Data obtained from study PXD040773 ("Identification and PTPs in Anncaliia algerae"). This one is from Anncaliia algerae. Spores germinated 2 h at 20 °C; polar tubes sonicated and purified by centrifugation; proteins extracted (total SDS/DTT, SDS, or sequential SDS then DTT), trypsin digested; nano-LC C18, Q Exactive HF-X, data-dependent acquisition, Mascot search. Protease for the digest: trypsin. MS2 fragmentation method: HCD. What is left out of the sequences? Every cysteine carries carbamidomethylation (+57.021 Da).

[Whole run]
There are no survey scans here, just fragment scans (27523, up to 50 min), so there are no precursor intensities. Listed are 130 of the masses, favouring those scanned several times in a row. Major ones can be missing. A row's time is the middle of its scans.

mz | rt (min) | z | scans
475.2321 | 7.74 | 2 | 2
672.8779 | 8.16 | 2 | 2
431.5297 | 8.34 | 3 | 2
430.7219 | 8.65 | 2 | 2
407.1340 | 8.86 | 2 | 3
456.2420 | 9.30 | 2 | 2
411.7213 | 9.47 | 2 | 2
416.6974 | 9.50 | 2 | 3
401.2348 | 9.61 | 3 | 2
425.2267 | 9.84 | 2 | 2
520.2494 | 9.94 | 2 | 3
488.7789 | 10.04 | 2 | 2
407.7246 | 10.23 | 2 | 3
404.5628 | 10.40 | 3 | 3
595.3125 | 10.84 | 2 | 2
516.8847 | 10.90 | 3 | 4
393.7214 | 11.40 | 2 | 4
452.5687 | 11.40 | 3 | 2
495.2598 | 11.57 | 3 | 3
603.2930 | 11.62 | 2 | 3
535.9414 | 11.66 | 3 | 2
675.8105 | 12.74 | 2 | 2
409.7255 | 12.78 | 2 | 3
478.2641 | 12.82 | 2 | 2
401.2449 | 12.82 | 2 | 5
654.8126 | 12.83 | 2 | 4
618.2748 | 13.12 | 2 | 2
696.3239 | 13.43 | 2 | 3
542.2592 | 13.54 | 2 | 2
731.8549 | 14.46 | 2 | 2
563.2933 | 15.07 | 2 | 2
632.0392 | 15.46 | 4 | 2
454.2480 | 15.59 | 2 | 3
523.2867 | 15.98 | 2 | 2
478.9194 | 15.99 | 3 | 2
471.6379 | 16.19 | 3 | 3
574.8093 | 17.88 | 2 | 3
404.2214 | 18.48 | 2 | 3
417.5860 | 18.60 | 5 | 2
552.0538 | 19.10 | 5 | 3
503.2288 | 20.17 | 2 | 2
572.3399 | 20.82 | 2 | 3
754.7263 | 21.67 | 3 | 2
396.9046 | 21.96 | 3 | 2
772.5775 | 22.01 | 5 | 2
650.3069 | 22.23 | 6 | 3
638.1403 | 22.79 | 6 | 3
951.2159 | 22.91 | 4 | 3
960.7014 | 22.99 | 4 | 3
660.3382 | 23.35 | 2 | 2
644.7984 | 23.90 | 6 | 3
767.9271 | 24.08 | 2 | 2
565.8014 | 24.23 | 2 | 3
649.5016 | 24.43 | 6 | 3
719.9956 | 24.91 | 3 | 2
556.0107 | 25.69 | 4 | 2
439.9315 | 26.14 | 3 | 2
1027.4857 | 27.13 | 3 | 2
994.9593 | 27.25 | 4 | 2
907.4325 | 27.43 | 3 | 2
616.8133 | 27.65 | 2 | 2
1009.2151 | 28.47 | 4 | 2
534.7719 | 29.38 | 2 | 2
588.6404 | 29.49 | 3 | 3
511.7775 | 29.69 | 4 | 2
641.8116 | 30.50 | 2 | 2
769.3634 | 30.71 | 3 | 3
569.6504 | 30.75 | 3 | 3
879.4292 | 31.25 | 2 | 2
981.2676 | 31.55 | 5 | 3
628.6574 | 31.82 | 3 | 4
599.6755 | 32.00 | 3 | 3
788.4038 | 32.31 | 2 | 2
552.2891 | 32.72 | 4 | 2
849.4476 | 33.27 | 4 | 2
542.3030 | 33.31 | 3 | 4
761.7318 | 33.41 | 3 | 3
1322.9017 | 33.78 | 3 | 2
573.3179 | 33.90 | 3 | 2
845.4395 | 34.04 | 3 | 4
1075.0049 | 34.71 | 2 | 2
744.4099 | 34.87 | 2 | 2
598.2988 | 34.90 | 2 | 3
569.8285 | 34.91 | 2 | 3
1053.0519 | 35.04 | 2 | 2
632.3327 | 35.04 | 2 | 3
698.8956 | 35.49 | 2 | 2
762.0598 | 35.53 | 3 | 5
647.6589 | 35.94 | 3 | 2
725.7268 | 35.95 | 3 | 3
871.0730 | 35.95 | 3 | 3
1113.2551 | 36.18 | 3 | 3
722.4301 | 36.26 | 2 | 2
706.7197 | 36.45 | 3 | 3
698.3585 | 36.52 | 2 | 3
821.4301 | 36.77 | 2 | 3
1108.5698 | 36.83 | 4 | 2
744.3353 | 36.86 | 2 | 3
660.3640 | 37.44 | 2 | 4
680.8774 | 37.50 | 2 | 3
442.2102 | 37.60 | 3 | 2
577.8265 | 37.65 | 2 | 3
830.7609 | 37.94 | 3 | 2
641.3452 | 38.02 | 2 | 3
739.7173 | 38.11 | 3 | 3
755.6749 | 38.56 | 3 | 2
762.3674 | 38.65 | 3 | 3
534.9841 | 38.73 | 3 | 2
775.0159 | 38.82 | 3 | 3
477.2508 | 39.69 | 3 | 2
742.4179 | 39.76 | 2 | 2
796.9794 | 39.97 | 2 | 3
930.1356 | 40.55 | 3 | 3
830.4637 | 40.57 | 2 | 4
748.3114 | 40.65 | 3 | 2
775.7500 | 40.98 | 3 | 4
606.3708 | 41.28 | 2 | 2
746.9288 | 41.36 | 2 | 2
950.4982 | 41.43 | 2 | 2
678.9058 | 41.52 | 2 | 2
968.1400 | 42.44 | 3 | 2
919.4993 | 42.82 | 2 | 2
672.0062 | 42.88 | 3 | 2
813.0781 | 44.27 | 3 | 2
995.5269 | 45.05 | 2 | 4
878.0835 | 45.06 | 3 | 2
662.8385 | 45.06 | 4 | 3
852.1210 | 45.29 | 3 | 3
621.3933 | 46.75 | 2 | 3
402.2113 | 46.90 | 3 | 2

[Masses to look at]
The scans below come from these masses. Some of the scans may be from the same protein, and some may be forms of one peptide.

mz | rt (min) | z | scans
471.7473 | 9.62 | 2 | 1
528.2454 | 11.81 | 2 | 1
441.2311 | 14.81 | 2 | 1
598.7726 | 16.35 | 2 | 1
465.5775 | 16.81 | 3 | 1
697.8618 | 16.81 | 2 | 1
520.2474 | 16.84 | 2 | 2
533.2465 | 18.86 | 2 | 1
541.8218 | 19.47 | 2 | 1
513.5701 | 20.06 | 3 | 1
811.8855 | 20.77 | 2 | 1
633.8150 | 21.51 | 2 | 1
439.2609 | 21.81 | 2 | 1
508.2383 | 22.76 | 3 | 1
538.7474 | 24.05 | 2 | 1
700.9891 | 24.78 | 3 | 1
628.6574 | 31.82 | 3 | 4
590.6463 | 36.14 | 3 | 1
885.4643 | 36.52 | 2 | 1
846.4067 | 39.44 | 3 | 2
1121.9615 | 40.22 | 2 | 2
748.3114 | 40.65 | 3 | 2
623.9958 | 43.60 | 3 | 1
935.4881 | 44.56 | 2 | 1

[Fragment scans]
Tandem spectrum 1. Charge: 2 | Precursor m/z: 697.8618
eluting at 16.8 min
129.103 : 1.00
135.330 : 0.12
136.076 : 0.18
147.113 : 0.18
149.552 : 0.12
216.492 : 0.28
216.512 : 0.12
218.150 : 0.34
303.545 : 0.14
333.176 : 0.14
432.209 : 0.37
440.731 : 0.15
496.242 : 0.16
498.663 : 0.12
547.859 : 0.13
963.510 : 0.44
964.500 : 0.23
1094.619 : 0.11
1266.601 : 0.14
First choice: KTSDPSAVLYDAK
Posterior probability: 99%
From: Hsp70-like protein (H312_02450, A0A059EYP3)
Peaks accounted for: y1 +K at 147.113, y2 +A at 218.150, y3 +D at 333.176, y4 +Y at 496.242, y9 at 963.510, b4 at 432.209, y1-H2O at 129.103, imm. Y at 136.076

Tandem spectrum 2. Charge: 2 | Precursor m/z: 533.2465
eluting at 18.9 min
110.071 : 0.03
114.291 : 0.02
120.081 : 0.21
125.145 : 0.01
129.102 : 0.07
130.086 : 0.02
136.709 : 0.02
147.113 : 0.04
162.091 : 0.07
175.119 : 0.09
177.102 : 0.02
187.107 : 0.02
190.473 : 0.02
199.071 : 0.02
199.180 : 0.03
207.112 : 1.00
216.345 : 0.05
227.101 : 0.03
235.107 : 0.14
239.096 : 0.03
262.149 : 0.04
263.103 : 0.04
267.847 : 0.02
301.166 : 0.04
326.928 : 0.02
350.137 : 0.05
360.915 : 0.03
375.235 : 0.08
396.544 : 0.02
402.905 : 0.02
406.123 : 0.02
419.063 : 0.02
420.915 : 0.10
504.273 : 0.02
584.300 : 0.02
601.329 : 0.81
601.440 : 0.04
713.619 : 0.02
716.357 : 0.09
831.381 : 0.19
First choice: SFDDPELSR
Posterior probability: 99%
From: Hsp70-like protein (H312_02450, A0A059EYP3)
Peaks accounted for: y1 +R at 175.119, y2 +S at 262.149, y3 +L at 375.235, y4 +E at 504.273, y5 +P at 601.329, y5++ at 301.166, y6 +D at 716.357, y7 +D at 831.381, b2 +SF at 235.107, b3 +D at 350.137, y5-NH3 at 584.300, a2 at 207.112, int(PE) at 227.101, int(FD) at 263.103, imm. F at 120.081

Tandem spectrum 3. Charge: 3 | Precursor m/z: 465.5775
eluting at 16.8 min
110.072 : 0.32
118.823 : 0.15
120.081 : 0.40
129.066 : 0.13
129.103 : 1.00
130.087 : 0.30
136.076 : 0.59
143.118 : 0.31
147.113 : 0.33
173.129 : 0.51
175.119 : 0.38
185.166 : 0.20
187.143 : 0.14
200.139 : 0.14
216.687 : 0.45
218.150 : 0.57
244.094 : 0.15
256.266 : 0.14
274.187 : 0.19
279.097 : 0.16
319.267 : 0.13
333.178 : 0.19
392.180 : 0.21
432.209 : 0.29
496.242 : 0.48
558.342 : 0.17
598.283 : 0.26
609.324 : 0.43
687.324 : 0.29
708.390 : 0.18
Same neutral mass as scan 1, in a different charge state and at about the same time. Shared peaks include that scan's b4, y1, y2, y3 and y4.
First choice: KTSDPSAVLYDAK
Posterior probability: 99%
From: Hsp70-like protein (H312_02450, A0A059EYP3)
Peaks accounted for: y1 +K at 147.113, y2 +A at 218.150, y3 +D at 333.178, y4 +Y at 496.242, y5 +L at 609.324, y6 +V at 708.390, b4 at 432.209, b7 +PSA at 687.324, y1-H2O at 129.103, y1-NH3 at 130.087, y2-H2O at 200.139, b6-H2O at 598.283, int(YD) at 279.097, int(LYD) at 392.180, imm. Y at 136.076

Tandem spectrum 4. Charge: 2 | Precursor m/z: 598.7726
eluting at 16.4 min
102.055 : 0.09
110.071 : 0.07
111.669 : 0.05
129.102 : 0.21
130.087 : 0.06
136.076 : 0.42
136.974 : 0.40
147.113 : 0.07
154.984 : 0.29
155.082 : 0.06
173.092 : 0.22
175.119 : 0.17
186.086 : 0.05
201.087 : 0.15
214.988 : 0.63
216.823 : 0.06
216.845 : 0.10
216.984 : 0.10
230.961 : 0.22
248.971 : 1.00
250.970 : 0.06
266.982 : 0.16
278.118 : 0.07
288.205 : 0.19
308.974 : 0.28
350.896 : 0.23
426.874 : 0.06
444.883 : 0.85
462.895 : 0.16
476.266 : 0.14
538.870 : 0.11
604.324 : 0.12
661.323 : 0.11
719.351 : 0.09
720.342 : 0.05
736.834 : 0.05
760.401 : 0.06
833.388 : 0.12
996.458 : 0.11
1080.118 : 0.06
First choice: AEYNDQGMLR
Posterior probability: 99%
From: Hsp70-like protein (H312_02450, A0A059EYP3)
Peaks accounted for: y1 +R at 175.119, y2 +L at 288.205, y4 +GM at 476.266, y5 +Q at 604.324, y6 +D at 719.351, y7 +N at 833.388, y8 +Y at 996.458, b2 +AE at 201.087, a2 at 173.092, imm. E at 102.055, imm. Y at 136.076

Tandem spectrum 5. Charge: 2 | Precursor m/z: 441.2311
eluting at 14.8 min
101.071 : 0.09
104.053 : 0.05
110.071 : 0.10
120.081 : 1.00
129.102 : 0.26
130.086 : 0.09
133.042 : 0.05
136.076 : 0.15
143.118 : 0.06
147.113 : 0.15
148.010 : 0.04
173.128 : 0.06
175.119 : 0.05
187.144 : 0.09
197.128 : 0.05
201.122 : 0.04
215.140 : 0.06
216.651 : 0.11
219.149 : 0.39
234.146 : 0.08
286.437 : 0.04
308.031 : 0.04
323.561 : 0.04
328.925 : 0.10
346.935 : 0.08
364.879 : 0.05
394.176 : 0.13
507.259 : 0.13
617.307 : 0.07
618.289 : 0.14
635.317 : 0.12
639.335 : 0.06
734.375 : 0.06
First choice: FVQLCSK
Posterior probability: 99%
From: Hsp70-like protein (H312_02450, A0A059EYP3)
Peaks accounted for: y1 +K at 147.113, y2 +S at 234.146, y3 +C at 394.176, y4 +L at 507.259, y5 +Q at 635.317, y6 +V at 734.375, y1-H2O at 129.102, y1-NH3 at 130.086, y5-H2O at 617.307, y5-NH3 at 618.289, a2 at 219.149, imm. Q at 101.071, imm. F at 120.081, imm. C(cam) at 133.042

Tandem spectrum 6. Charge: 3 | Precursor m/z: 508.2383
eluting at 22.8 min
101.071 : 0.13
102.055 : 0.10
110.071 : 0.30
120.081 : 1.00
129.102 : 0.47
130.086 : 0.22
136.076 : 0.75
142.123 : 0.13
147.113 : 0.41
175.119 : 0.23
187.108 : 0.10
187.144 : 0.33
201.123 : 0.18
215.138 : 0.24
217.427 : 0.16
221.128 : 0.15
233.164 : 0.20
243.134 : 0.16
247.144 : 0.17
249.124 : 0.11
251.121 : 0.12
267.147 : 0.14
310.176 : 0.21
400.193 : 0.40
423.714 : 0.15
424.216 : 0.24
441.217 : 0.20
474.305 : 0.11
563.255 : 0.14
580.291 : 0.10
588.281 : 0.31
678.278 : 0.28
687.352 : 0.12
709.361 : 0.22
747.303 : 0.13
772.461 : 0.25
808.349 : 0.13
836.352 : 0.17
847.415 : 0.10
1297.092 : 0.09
First choice: RNEYDSAVFMYK
Posterior probability: 99%
From: Hsp70-like protein (H312_02450, A0A059EYP3)
Peaks accounted for: y1 +K at 147.113, y2 +Y at 310.176, y3 +M at 441.217, y4 +F at 588.281, y5 +V at 687.352, b3 +RNE at 400.193, b4 +Y at 563.255, b5 +D at 678.278, b7 +SA at 836.352, y1-H2O at 129.102, y1-NH3 at 130.086, b6-H2O at 747.303, int(VF) at 247.144, imm. E at 102.055, imm. F at 120.081, imm. Y at 136.076

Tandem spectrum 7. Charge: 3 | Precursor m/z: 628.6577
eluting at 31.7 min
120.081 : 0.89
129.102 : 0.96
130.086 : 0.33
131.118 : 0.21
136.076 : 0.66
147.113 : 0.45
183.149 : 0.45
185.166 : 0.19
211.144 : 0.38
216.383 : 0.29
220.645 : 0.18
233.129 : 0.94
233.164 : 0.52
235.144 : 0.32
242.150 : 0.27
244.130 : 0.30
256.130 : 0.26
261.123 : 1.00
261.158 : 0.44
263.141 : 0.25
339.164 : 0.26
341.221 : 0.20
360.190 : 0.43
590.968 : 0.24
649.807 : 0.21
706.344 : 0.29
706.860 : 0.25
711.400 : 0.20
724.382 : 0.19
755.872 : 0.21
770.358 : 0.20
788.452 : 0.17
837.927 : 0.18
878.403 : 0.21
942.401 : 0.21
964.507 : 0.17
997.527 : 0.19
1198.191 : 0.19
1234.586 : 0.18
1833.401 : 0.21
First choice: IPYVIDKLNEM(+15.99)FGSNK
Posterior probability: 90%
From: Hsp70-like protein (H312_02450, A0A059EYP3)
Peaks accounted for: y1 +K at 147.113, y2 +N at 261.158, y8 at 942.401, y11++ +DKL at 649.807, y12++ +I at 706.344, y13++ +V at 755.872, y15+++ +PY at 590.968, b2 +IP at 211.144, y1-H2O at 129.102, y1-NH3 at 130.086, y2-NH3 at 244.130, y8-CH4SO at 878.403, a2 at 183.149, int(PYV) at 360.190, imm. F at 120.081, imm. Y at 136.076

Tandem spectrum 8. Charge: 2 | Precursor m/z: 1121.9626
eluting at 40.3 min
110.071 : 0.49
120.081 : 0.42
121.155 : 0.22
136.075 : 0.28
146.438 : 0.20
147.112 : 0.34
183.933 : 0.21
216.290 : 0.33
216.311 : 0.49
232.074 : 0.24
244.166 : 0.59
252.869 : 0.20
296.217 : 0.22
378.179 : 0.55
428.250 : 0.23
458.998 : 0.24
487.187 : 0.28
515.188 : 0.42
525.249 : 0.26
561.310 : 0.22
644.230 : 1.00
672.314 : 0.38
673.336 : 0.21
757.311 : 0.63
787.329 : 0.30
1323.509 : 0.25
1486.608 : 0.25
First choice: DFDHEIYNYCVDFFCAK
Posterior probability: 90%
From: Hsp70-like protein (H312_02450, A0A059EYP3)
Peaks accounted for: y1 +K at 147.112, y3 +CA at 378.179, y4 +F at 525.249, y5 +F at 672.314, y11 at 1486.608, b4 at 515.188, b5 +E at 644.230, b6 +I at 757.311, int(CA) at 232.074, imm. H at 110.071, imm. F at 120.081, imm. Y at 136.075

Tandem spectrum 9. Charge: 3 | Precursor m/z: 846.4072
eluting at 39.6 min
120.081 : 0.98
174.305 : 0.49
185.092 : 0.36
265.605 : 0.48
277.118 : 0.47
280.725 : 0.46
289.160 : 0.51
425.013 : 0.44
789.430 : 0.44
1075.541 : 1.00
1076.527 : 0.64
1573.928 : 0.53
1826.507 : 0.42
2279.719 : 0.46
First choice: FEPSTEEGGLAETLGTEGDTLLGGR via the M+1 peak
Posterior probability: 60%
Close rivals: none of these [40%]
From: Hsp70-like protein (H312_02450, A0A059EYP3), if the peptide is right
Peaks accounted for: y3 +GGR at 289.160, y11 at 1075.541, b2 +FE at 277.118, imm. F at 120.081

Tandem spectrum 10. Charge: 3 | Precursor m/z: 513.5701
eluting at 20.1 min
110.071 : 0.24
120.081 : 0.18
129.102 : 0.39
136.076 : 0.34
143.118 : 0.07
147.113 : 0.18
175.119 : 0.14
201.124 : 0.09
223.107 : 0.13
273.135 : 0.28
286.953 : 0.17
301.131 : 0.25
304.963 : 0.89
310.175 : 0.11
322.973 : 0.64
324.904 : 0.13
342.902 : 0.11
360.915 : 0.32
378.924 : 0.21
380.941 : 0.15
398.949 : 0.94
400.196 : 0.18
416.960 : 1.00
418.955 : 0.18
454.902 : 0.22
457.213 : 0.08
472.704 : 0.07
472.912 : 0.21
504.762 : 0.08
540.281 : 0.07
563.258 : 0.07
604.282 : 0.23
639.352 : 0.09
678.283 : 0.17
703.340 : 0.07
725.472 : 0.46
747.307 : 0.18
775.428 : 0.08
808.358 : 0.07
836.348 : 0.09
Against scan 6, the neutral mass is about 16.00 Da heavier. Shared peaks include that scan's b3, b4, b5, b7, y1 and y2. Shifted by that mass: scan 6's y3 to 457.213, y4 to 604.282, y5 to 703.340.
First choice: RNEYDSAVFM(+15.99)YK
Posterior probability: 99%
From: Hsp70-like protein (H312_02450, A0A059EYP3)
Peaks accounted for: y1 +K at 147.113, y2 +Y at 310.175, y3 +M(+15.99) at 457.213, y4 +F at 604.282, y5 +V at 703.340, b3 +RNE at 400.196, b4 +Y at 563.258, b5 +D at 678.283, b7 +SA at 836.348, y1-H2O at 129.102, y4-CH4SO at 540.281, y5-CH4SO at 639.352, b6-H2O at 747.307, a7 at 808.358, imm. F at 120.081, imm. Y at 136.076

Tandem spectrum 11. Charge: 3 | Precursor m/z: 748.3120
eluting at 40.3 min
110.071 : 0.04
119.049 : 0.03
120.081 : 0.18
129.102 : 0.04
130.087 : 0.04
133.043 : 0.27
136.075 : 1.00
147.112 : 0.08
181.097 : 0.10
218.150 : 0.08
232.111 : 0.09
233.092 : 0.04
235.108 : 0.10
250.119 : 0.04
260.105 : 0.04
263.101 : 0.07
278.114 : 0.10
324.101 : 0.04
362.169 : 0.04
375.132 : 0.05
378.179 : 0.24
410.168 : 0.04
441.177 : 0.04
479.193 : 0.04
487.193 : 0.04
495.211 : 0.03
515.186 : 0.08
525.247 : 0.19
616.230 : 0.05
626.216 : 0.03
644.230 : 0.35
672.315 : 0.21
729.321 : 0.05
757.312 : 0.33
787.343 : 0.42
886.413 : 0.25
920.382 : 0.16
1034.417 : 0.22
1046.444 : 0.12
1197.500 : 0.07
The same neutral mass as scan 8, at another charge and at about the same time. The peaks in common include that scan's b4, b5, b6, y1, y3, y4 and y5.
First choice: DFDHEIYNYCVDFFCAK
Posterior probability: 99%
From: Hsp70-like protein (H312_02450, A0A059EYP3)
Peaks accounted for: y1 +K at 147.112, y2 +A at 218.150, y3 +C at 378.179, y4 +F at 525.247, y5 +F at 672.315, y6 +D at 787.343, y7 +V at 886.413, y8 +C at 1046.444, b2 +DF at 263.101, b4 +DH at 515.186, b5 +E at 644.230, b6 +I at 757.312, b7 +Y at 920.382, b8 +N at 1034.417, y1-H2O at 129.102, y1-NH3 at 130.087, b5-H2O at 626.216, a2 at 235.108, a4 at 487.193, a5 at 616.230, a6 at 729.321, int(CV-CO) at 232.111, int(YN-CO) at 250.119, int(CV) at 260.105, int(YN) at 278.114, int(YC) at 324.101, int(VDF) at 362.169, int(CVD) at 375.132, int(DFF) at 410.168, int(YNY) at 441.177, imm. H at 110.071, imm. F at 120.081, imm. C(cam) at 133.043, imm. Y at 136.075

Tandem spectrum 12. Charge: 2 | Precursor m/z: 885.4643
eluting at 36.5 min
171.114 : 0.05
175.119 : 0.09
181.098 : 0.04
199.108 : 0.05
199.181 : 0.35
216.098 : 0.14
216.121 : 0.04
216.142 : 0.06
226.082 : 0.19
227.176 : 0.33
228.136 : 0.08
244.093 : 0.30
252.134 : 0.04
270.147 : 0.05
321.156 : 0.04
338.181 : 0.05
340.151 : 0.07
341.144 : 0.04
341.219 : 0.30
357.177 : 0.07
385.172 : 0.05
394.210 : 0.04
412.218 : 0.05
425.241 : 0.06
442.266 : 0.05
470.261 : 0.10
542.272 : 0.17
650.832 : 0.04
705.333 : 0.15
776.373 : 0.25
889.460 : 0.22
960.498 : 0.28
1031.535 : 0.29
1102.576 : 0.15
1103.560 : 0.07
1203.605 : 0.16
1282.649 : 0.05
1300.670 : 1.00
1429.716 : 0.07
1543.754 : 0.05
First choice: LLNEPTAAALAYGFYR
Posterior probability: 99%
From: Hsp70-like protein (H312_02450, A0A059EYP3)
Peaks accounted for: y1 +R at 175.119, y2 +Y at 338.181, y4 +GF at 542.272, y5 +Y at 705.333, y6 +A at 776.373, y7 +L at 889.460, y8 +A at 960.498, y9 +A at 1031.535, y10 +A at 1102.576, y11 +T at 1203.605, y12 +P at 1300.670, y12++ at 650.832, y13 +E at 1429.716, y14 +N at 1543.754, b2 +LL at 227.176, b3 +N at 341.219, b4 +E at 470.261, y2-NH3 at 321.156, y12-H2O at 1282.649, a2 at 199.181, a4 at 442.266, int(PT-CO) at 171.114, int(PT-H2O) at 181.098, int(PT) at 199.108, int(NE-CO) at 216.098, int(NE-H2O) at 226.082, int(LN) at 228.136, int(NE) at 244.093, int(PTA-H2O) at 252.134, int(PTA) at 270.147, int(NEP) at 341.144, int(LNE) at 357.177, int(PTAAA) at 412.218

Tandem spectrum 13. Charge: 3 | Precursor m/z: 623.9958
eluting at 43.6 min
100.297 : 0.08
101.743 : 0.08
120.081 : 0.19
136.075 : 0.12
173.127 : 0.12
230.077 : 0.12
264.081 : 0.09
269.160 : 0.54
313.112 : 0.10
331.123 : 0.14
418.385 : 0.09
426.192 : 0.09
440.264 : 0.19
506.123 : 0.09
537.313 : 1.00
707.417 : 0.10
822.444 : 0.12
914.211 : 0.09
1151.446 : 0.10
First choice: DNTLLGSFSLDGIPPAPR
Posterior probability: 90%
From: Hsp70-like protein (H312_02450, A0A059EYP3)
Peaks accounted for: y4 at 440.264, y5 +P at 537.313, y5++ at 269.160, y7 +GI at 707.417, y8 +D at 822.444, b2 +DN at 230.077, b3 +T at 331.123, b3-H2O at 313.112, imm. F at 120.081

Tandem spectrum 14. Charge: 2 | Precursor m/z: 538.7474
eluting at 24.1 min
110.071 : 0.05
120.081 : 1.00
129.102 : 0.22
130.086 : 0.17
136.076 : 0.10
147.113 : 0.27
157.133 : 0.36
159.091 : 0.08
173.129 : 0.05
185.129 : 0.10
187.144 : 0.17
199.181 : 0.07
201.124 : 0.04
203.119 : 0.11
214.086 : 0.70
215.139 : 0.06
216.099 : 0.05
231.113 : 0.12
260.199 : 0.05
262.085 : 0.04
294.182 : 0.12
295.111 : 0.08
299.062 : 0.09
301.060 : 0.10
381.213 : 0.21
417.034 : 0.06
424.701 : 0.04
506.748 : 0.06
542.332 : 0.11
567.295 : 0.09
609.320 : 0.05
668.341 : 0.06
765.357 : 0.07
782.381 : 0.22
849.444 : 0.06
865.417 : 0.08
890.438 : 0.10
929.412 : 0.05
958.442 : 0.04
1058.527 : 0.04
First choice: FM(+15.99)NTWSFK
Posterior probability: 99%
From: Hsp70-like protein (H312_02450, A0A059EYP3)
Peaks accounted for: y1 +K at 147.113, y2 +F at 294.182, y3 +S at 381.213, y4 +W at 567.295, y5 +T at 668.341, y6 +N at 782.381, y7 +M(+15.99) at 929.412, b2 +FM(+15.99) at 295.111, y1-H2O at 129.102, y1-NH3 at 130.086, y6-NH3 at 765.357, y7-CH4SO at 865.417, b2-CH4SO at 231.113, prec-CH4SO++ at 506.748, int(NT) at 216.099, int(M(+15.99)N) at 262.085, imm. F at 120.081, imm. W at 159.091

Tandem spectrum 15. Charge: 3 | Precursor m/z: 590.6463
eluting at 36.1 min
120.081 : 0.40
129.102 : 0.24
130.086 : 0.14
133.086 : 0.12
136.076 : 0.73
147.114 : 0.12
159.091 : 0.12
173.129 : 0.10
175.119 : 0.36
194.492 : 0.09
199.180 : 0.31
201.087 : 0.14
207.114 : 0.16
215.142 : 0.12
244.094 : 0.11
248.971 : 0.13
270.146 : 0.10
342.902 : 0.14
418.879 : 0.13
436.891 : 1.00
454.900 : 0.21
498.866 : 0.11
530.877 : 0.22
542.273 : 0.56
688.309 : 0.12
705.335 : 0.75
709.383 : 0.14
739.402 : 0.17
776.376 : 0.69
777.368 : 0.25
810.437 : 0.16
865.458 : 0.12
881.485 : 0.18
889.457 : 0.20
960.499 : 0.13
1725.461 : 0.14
Same neutral mass as scan 12, at another charge and at about the same time. Recurring here: that scan's y1, y4, y5, y6, y7 and y8.
First choice: LLNEPTAAALAYGFYR
Posterior probability: 90%
From: Hsp70-like protein (H312_02450, A0A059EYP3)
Peaks accounted for: y1 +R at 175.119, y4 +GFY at 542.273, y5 +Y at 705.335, y6 +A at 776.376, y7 +L at 889.457, y8 +A at 960.499, b7 at 739.402, b8 +A at 810.437, b9 +A at 881.485, y5-NH3 at 688.309, a2 at 199.180, int(NE) at 244.094, int(PTA) at 270.146, imm. F at 120.081, imm. Y at 136.076

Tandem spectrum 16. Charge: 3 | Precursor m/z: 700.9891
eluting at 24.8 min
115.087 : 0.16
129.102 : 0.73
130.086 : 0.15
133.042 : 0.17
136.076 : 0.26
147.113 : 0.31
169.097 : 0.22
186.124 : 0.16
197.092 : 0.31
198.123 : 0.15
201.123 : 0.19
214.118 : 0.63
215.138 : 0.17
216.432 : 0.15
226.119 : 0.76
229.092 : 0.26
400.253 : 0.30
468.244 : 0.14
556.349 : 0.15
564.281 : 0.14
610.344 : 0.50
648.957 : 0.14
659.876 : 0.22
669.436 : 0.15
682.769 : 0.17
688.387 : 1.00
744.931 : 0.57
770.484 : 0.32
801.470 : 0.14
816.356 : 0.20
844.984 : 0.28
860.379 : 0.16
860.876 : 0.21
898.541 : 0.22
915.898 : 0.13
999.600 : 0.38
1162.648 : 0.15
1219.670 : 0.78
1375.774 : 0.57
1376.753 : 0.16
First choice: GVPQIEICCEVDHSGCLK
Posterior probability: 90%
From: Hsp70-like protein (H312_02450, A0A059EYP3)
Peaks accounted for: y1 +K at 147.113, y5 at 564.281, y11++ at 682.769, y14++ +IEI at 860.379, y16+++ +PQ at 648.957, y1-NH3 at 130.086, y15-NH3++ at 915.898, a2 at 129.102, imm. C(cam) at 133.042, y14++ isotope at 860.876

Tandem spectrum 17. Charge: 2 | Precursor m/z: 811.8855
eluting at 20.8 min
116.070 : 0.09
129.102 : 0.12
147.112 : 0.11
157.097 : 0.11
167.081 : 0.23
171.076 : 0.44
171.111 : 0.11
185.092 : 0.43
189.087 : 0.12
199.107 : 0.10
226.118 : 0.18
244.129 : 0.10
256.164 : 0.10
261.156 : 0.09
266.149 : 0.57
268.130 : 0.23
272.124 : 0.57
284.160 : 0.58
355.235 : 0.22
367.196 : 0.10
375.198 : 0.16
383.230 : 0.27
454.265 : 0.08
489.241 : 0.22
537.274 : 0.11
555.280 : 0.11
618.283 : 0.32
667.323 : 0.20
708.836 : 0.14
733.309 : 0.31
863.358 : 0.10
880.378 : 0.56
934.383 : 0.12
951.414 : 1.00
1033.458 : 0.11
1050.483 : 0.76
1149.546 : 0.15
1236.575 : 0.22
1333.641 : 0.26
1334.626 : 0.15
First choice: STTPSVVAFDENNNK
Posterior probability: 99%
From: Hsp70-like protein (H312_02450, A0A059EYP3)
Peaks accounted for: y1 +K at 147.112, y2 +N at 261.156, y3 +N at 375.198, y4 +N at 489.241, y5 +E at 618.283, y6 +D at 733.309, y7 +F at 880.378, y8 +A at 951.414, y9 +V at 1050.483, y10 +V at 1149.546, y11 +S at 1236.575, y12 +P at 1333.641, y12++ at 667.323, b2 +ST at 189.087, y1-H2O at 129.102, y2-NH3 at 244.129, y7-NH3 at 863.358, y8-NH3 at 934.383, y9-NH3 at 1033.458, y13-H2O++ at 708.836, b2-H2O at 171.076, b3-H2O at 272.124, b6-H2O at 555.280, int(PS-CO) at 157.097, int(PS-H2O) at 167.081, int(VA) at 171.111, int(PS) at 185.092, int(TP) at 199.107, int(PSV-H2O) at 266.149, int(PSV) at 284.160, int(PSVV) at 383.230, int(PSVVA) at 454.265

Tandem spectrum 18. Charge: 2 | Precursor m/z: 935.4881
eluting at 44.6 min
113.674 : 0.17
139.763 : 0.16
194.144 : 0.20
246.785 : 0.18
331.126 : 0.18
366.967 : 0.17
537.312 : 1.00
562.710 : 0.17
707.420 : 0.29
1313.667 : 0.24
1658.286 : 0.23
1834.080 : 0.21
The same neutral mass as scan 13, in a different charge state. The peaks in common include scan 13's b3, y5 and y7.
First choice: DNTLLGSFSLDGIPPAPR
Posterior probability: 60%
Close rivals: none of these [40%]
From: Hsp70-like protein (H312_02450, A0A059EYP3), if the peptide is right
Peaks accounted for: y5 at 537.312, y7 +GI at 707.420, y13 at 1313.667, b3 +DNT at 331.126

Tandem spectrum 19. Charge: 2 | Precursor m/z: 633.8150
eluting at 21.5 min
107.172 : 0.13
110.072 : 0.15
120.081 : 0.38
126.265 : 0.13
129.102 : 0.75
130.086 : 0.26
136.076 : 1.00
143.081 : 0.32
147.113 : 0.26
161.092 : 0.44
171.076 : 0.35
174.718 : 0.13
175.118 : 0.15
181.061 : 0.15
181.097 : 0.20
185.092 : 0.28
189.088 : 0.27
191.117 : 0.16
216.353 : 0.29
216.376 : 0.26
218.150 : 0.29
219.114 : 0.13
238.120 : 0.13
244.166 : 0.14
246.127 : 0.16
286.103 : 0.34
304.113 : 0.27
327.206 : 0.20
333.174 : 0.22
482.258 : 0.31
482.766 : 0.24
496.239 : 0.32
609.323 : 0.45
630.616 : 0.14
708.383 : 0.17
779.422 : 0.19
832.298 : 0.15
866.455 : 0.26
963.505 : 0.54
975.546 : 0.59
Against scan 1, the neutral mass is about 128.09 Da lighter. Recurring here: scan 1's y1, y2, y3, y4 and y9. Shifted by that mass: that scan's b4 to 304.113 (b3 here).
First choice: TSDPSAVLYDAK
Posterior probability: 99%
From: Hsp70-like protein (H312_02450, A0A059EYP3)
Peaks accounted for: y1 +K at 147.113, y2 +A at 218.150, y3 +D at 333.174, y4 +Y at 496.239, y5 +L at 609.323, y6 +V at 708.383, y7 +A at 779.422, y8 +S at 866.455, y9 +P at 963.505, y9++ at 482.258, b2 +TS at 189.088, b3 +D at 304.113, y1-H2O at 129.102, y1-NH3 at 130.086, b2-H2O at 171.076, b3-H2O at 286.103, a2 at 161.092, int(PS) at 185.092, imm. Y at 136.076

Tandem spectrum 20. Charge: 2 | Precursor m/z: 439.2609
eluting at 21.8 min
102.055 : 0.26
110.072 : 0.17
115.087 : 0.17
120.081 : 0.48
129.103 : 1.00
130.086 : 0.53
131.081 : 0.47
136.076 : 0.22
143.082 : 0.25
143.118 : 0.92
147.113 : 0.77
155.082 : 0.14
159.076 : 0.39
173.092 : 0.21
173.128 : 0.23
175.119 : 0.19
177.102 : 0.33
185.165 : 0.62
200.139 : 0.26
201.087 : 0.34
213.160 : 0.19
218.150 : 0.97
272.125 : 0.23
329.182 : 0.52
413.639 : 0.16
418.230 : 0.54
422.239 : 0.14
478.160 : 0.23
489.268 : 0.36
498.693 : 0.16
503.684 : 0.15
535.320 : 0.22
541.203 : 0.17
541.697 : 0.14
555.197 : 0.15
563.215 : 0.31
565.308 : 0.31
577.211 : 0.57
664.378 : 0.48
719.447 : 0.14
First choice: SAAIIAGFK
Posterior probability: 98%
From: Hsp70-like protein (H312_02450, A0A059EYP3)
Peaks accounted for: y1 +K at 147.113, y4 +AGF at 422.239, y5 +I at 535.320, y7 +AI at 719.447, b2 +SA at 159.076, y1-H2O at 129.103, y1-NH3 at 130.086, a2 at 131.081, imm. F at 120.081

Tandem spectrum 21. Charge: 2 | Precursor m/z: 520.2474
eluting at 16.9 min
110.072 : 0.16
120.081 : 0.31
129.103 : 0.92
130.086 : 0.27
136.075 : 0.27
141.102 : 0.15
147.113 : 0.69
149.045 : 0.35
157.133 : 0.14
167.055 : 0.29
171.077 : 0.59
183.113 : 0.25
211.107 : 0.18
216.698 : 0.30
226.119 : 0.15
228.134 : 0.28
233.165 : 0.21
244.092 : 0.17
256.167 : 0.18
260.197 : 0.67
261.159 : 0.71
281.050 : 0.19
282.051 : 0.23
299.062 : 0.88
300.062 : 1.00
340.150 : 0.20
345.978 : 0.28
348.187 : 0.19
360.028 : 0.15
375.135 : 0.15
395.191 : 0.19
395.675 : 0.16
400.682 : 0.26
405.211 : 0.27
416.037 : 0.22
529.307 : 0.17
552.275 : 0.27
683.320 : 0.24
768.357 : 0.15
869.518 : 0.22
First choice: LNEMFGSNK
Posterior probability: 99%
From: Hsp70-like protein (H312_02450, A0A059EYP3)
Peaks accounted for: y1 +K at 147.113, y2 +N at 261.159, y3 +S at 348.187, y4 +G at 405.211, y5 +F at 552.275, y6 +M at 683.320, b2 +LN at 228.134, y1-H2O at 129.103, y1-NH3 at 130.086, b2-NH3 at 211.107, b3-NH3 at 340.150, int(NEM) at 375.135, imm. F at 120.081

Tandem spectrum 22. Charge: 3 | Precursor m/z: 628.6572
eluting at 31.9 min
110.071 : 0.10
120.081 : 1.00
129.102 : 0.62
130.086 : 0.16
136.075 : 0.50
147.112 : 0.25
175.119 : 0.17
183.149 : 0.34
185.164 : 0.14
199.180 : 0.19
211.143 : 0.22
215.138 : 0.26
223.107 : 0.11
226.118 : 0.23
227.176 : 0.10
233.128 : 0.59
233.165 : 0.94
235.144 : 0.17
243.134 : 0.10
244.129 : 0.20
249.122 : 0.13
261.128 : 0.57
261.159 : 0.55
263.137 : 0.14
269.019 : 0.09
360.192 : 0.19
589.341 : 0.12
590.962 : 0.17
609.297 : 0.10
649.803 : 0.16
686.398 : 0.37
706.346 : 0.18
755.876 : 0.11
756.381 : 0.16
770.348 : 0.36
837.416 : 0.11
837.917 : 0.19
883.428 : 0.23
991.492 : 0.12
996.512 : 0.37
Same precursor as scan 7 and at about the same time. The peaks in common include that scan's b2, y1, y11++, y12++, y13++ and y15+++.
First choice: IPYVIDKLNEM(+15.99)FGSNK
Posterior probability: 90%
From: Hsp70-like protein (H312_02450, A0A059EYP3)
Peaks accounted for: y1 +K at 147.112, y11++ at 649.803, y12++ +I at 706.346, y13++ +V at 755.876, y14++ +Y at 837.416, y15+++ +P at 590.962, b2 +IP at 211.143, y1-H2O at 129.102, y1-NH3 at 130.086, y2-NH3 at 244.129, a2 at 183.149, int(PYV) at 360.192, imm. F at 120.081, imm. Y at 136.075, y13++ isotope at 756.381, y14++ isotope at 837.917

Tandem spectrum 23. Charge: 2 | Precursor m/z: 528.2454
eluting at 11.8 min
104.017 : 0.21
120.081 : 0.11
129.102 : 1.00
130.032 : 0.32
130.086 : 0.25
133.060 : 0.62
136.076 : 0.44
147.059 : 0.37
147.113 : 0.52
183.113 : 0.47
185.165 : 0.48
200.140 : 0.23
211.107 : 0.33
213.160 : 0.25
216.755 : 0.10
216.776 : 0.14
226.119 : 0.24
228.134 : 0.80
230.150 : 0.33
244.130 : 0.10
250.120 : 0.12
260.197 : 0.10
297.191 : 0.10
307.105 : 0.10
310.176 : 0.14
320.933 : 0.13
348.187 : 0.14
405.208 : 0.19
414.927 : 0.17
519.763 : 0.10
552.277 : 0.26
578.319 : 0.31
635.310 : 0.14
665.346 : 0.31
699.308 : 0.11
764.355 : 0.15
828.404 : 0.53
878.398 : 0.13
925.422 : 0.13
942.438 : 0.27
Compared with scan 21, the neutral mass is about 16.00 Da heavier. The peaks in common include scan 21's b2, y1, y3, y4 and y5. Shifted by that mass: scan 21's y6 to 699.308.
First choice: LNEM(+15.99)FGSNK
Posterior probability: 99%
From: Hsp70-like protein (H312_02450, A0A059EYP3)
Peaks accounted for: y1 +K at 147.113, y3 +SN at 348.187, y4 +G at 405.208, y5 +F at 552.277, y6 +M(+15.99) at 699.308, b2 +LN at 228.134, y1-H2O at 129.102, y1-NH3 at 130.086, y2-NH3 at 244.130, y6-CH4SO at 635.310, y7-CH4SO at 764.355, y8-CH4SO at 878.398, b2-NH3 at 211.107, a2 at 200.140, imm. F at 120.081

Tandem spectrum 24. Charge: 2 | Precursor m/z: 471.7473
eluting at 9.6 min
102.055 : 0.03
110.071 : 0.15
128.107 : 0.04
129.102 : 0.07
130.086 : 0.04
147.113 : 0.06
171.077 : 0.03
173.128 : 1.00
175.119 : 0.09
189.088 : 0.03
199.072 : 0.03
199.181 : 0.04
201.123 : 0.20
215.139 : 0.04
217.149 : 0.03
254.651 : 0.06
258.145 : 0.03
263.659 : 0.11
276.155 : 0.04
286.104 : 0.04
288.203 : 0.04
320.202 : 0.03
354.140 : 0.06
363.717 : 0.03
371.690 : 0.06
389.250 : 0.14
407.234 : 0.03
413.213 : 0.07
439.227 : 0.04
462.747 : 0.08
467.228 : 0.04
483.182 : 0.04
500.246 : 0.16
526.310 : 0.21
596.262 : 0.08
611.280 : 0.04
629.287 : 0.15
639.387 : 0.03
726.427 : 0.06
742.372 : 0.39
First choice: SIIESHEK
Posterior probability: 99%
From: Hsp70-like protein (H312_02450, A0A059EYP3)
Peaks accounted for: y1 +K at 147.113, y2 +E at 276.155, y3 +H at 413.213, y4 +S at 500.246, y5 +E at 629.287, y6 +I at 742.372, y6++ at 371.690, b2 +SI at 201.123, y1-H2O at 129.102, y1-NH3 at 130.086, y2-H2O at 258.145, y5-H2O at 611.280, a2 at 173.128, prec-H2O++ at 462.747, int(ESH) at 354.140, int(IESH) at 467.228, int(ESHE) at 483.182, imm. E at 102.055, imm. H at 110.071

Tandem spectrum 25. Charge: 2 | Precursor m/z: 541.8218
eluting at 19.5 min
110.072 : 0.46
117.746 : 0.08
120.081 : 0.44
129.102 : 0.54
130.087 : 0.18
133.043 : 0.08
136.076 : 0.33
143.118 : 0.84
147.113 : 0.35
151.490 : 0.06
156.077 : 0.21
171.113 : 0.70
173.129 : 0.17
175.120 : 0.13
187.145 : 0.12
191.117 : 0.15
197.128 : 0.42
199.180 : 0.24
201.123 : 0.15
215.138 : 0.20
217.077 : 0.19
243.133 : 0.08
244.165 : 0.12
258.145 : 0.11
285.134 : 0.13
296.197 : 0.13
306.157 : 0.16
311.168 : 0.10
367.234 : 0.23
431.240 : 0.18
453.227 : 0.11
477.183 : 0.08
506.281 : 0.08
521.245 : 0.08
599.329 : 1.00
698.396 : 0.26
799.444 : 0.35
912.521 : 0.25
First choice: AVITVPAHFK
Posterior probability: 99%
From: Hsp70-like protein (H312_02450, A0A059EYP3)
Peaks accounted for: y1 +K at 147.113, y3 +HF at 431.240, y5 +PA at 599.329, y6 +V at 698.396, y7 +T at 799.444, y8 +I at 912.521, b2 +AV at 171.113, y1-H2O at 129.102, y1-NH3 at 130.087, b4-H2O at 367.234, a2 at 143.118, int(TV-CO) at 173.129, int(IT-CO) at 187.145, int(VP) at 197.128, int(TV) at 201.123, int(IT) at 215.138, int(HF) at 285.134, int(PAH) at 306.157, imm. H at 110.072, imm. F at 120.081

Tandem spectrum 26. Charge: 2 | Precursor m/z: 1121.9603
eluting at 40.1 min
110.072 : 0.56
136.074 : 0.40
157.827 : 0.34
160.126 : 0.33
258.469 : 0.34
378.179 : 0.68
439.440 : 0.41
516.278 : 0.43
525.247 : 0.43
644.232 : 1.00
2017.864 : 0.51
The same precursor as scan 8 and at about the same time. Shared peaks include scan 8's b5, y3 and y4.
First choice: DFDHEIYNYCVDFFCAK
Posterior probability: 60%
Close rivals: none of these [40%]
From: Hsp70-like protein (H312_02450, A0A059EYP3), if the peptide is right
Peaks accounted for: y3 +CAK at 378.179, y4 +F at 525.247, b5 at 644.232, imm. H at 110.072, imm. Y at 136.074

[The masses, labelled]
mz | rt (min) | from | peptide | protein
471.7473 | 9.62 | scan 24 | SIIESHEK | Hsp70-like protein (A0A059EYP3)
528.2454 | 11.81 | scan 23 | LNEM(+15.99)FGSNK | Hsp70-like protein (A0A059EYP3)
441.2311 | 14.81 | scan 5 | FVQLCSK | Hsp70-like protein (A0A059EYP3)
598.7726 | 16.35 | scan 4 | AEYNDQGMLR | Hsp70-like protein (A0A059EYP3)
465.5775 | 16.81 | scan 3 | KTSDPSAVLYDAK | Hsp70-like protein (A0A059EYP3)
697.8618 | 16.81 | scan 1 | KTSDPSAVLYDAK | Hsp70-like protein (A0A059EYP3)
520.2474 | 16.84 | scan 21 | LNEMFGSNK | Hsp70-like protein (A0A059EYP3)
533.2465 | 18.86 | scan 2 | SFDDPELSR | Hsp70-like protein (A0A059EYP3)
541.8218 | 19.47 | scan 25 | AVITVPAHFK | Hsp70-like protein (A0A059EYP3)
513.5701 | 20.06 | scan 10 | RNEYDSAVFM(+15.99)YK | Hsp70-like protein (A0A059EYP3)
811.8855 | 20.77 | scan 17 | STTPSVVAFDENNNK | Hsp70-like protein (A0A059EYP3)
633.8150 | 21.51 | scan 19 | TSDPSAVLYDAK | Hsp70-like protein (A0A059EYP3)
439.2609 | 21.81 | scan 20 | SAAIIAGFK | Hsp70-like protein (A0A059EYP3)
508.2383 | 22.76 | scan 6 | RNEYDSAVFMYK | Hsp70-like protein (A0A059EYP3)
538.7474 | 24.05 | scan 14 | FM(+15.99)NTWSFK | Hsp70-like protein (A0A059EYP3)
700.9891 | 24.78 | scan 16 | GVPQIEICCEVDHSGCLK | Hsp70-like protein (A0A059EYP3)
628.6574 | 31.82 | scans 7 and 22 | IPYVIDKLNEM(+15.99)FGSNK | Hsp70-like protein (A0A059EYP3)
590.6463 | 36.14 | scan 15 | LLNEPTAAALAYGFYR | Hsp70-like protein (A0A059EYP3)
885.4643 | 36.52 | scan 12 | LLNEPTAAALAYGFYR | Hsp70-like protein (A0A059EYP3)
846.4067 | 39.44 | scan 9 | FEPSTEEGGLAETLGTEGDTLLGGR via the M+1 peak (uncertain) | Hsp70-like protein (A0A059EYP3), if the peptide is right
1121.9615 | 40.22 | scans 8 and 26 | DFDHEIYNYCVDFFCAK | Hsp70-like protein (A0A059EYP3)
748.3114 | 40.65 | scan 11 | DFDHEIYNYCVDFFCAK | Hsp70-like protein (A0A059EYP3)
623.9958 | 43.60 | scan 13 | DNTLLGSFSLDGIPPAPR | Hsp70-like protein (A0A059EYP3)
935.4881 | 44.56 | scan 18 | DNTLLGSFSLDGIPPAPR (uncertain) | Hsp70-like protein (A0A059EYP3), if the peptide is right

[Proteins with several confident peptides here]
- Scans 1, 2, 3, 4, 5, 6, 7, 8, 10, 11, 12, 13, 14, 15, 16, 17, 19, 20, 21, 22, 23, 24 and 25: 17 peptides of Hsp70-like protein (H312_02450, A0A059EYP3). These scans cover residues 38-52, 62-74, 80-96, 156-165, 174-182, 186-201, 256-272, 327-333, 354-363, 389-404, 499-534, 586-597 and 613-620 of its 665 residues. Scans 9, 18 and 26 may belong here too.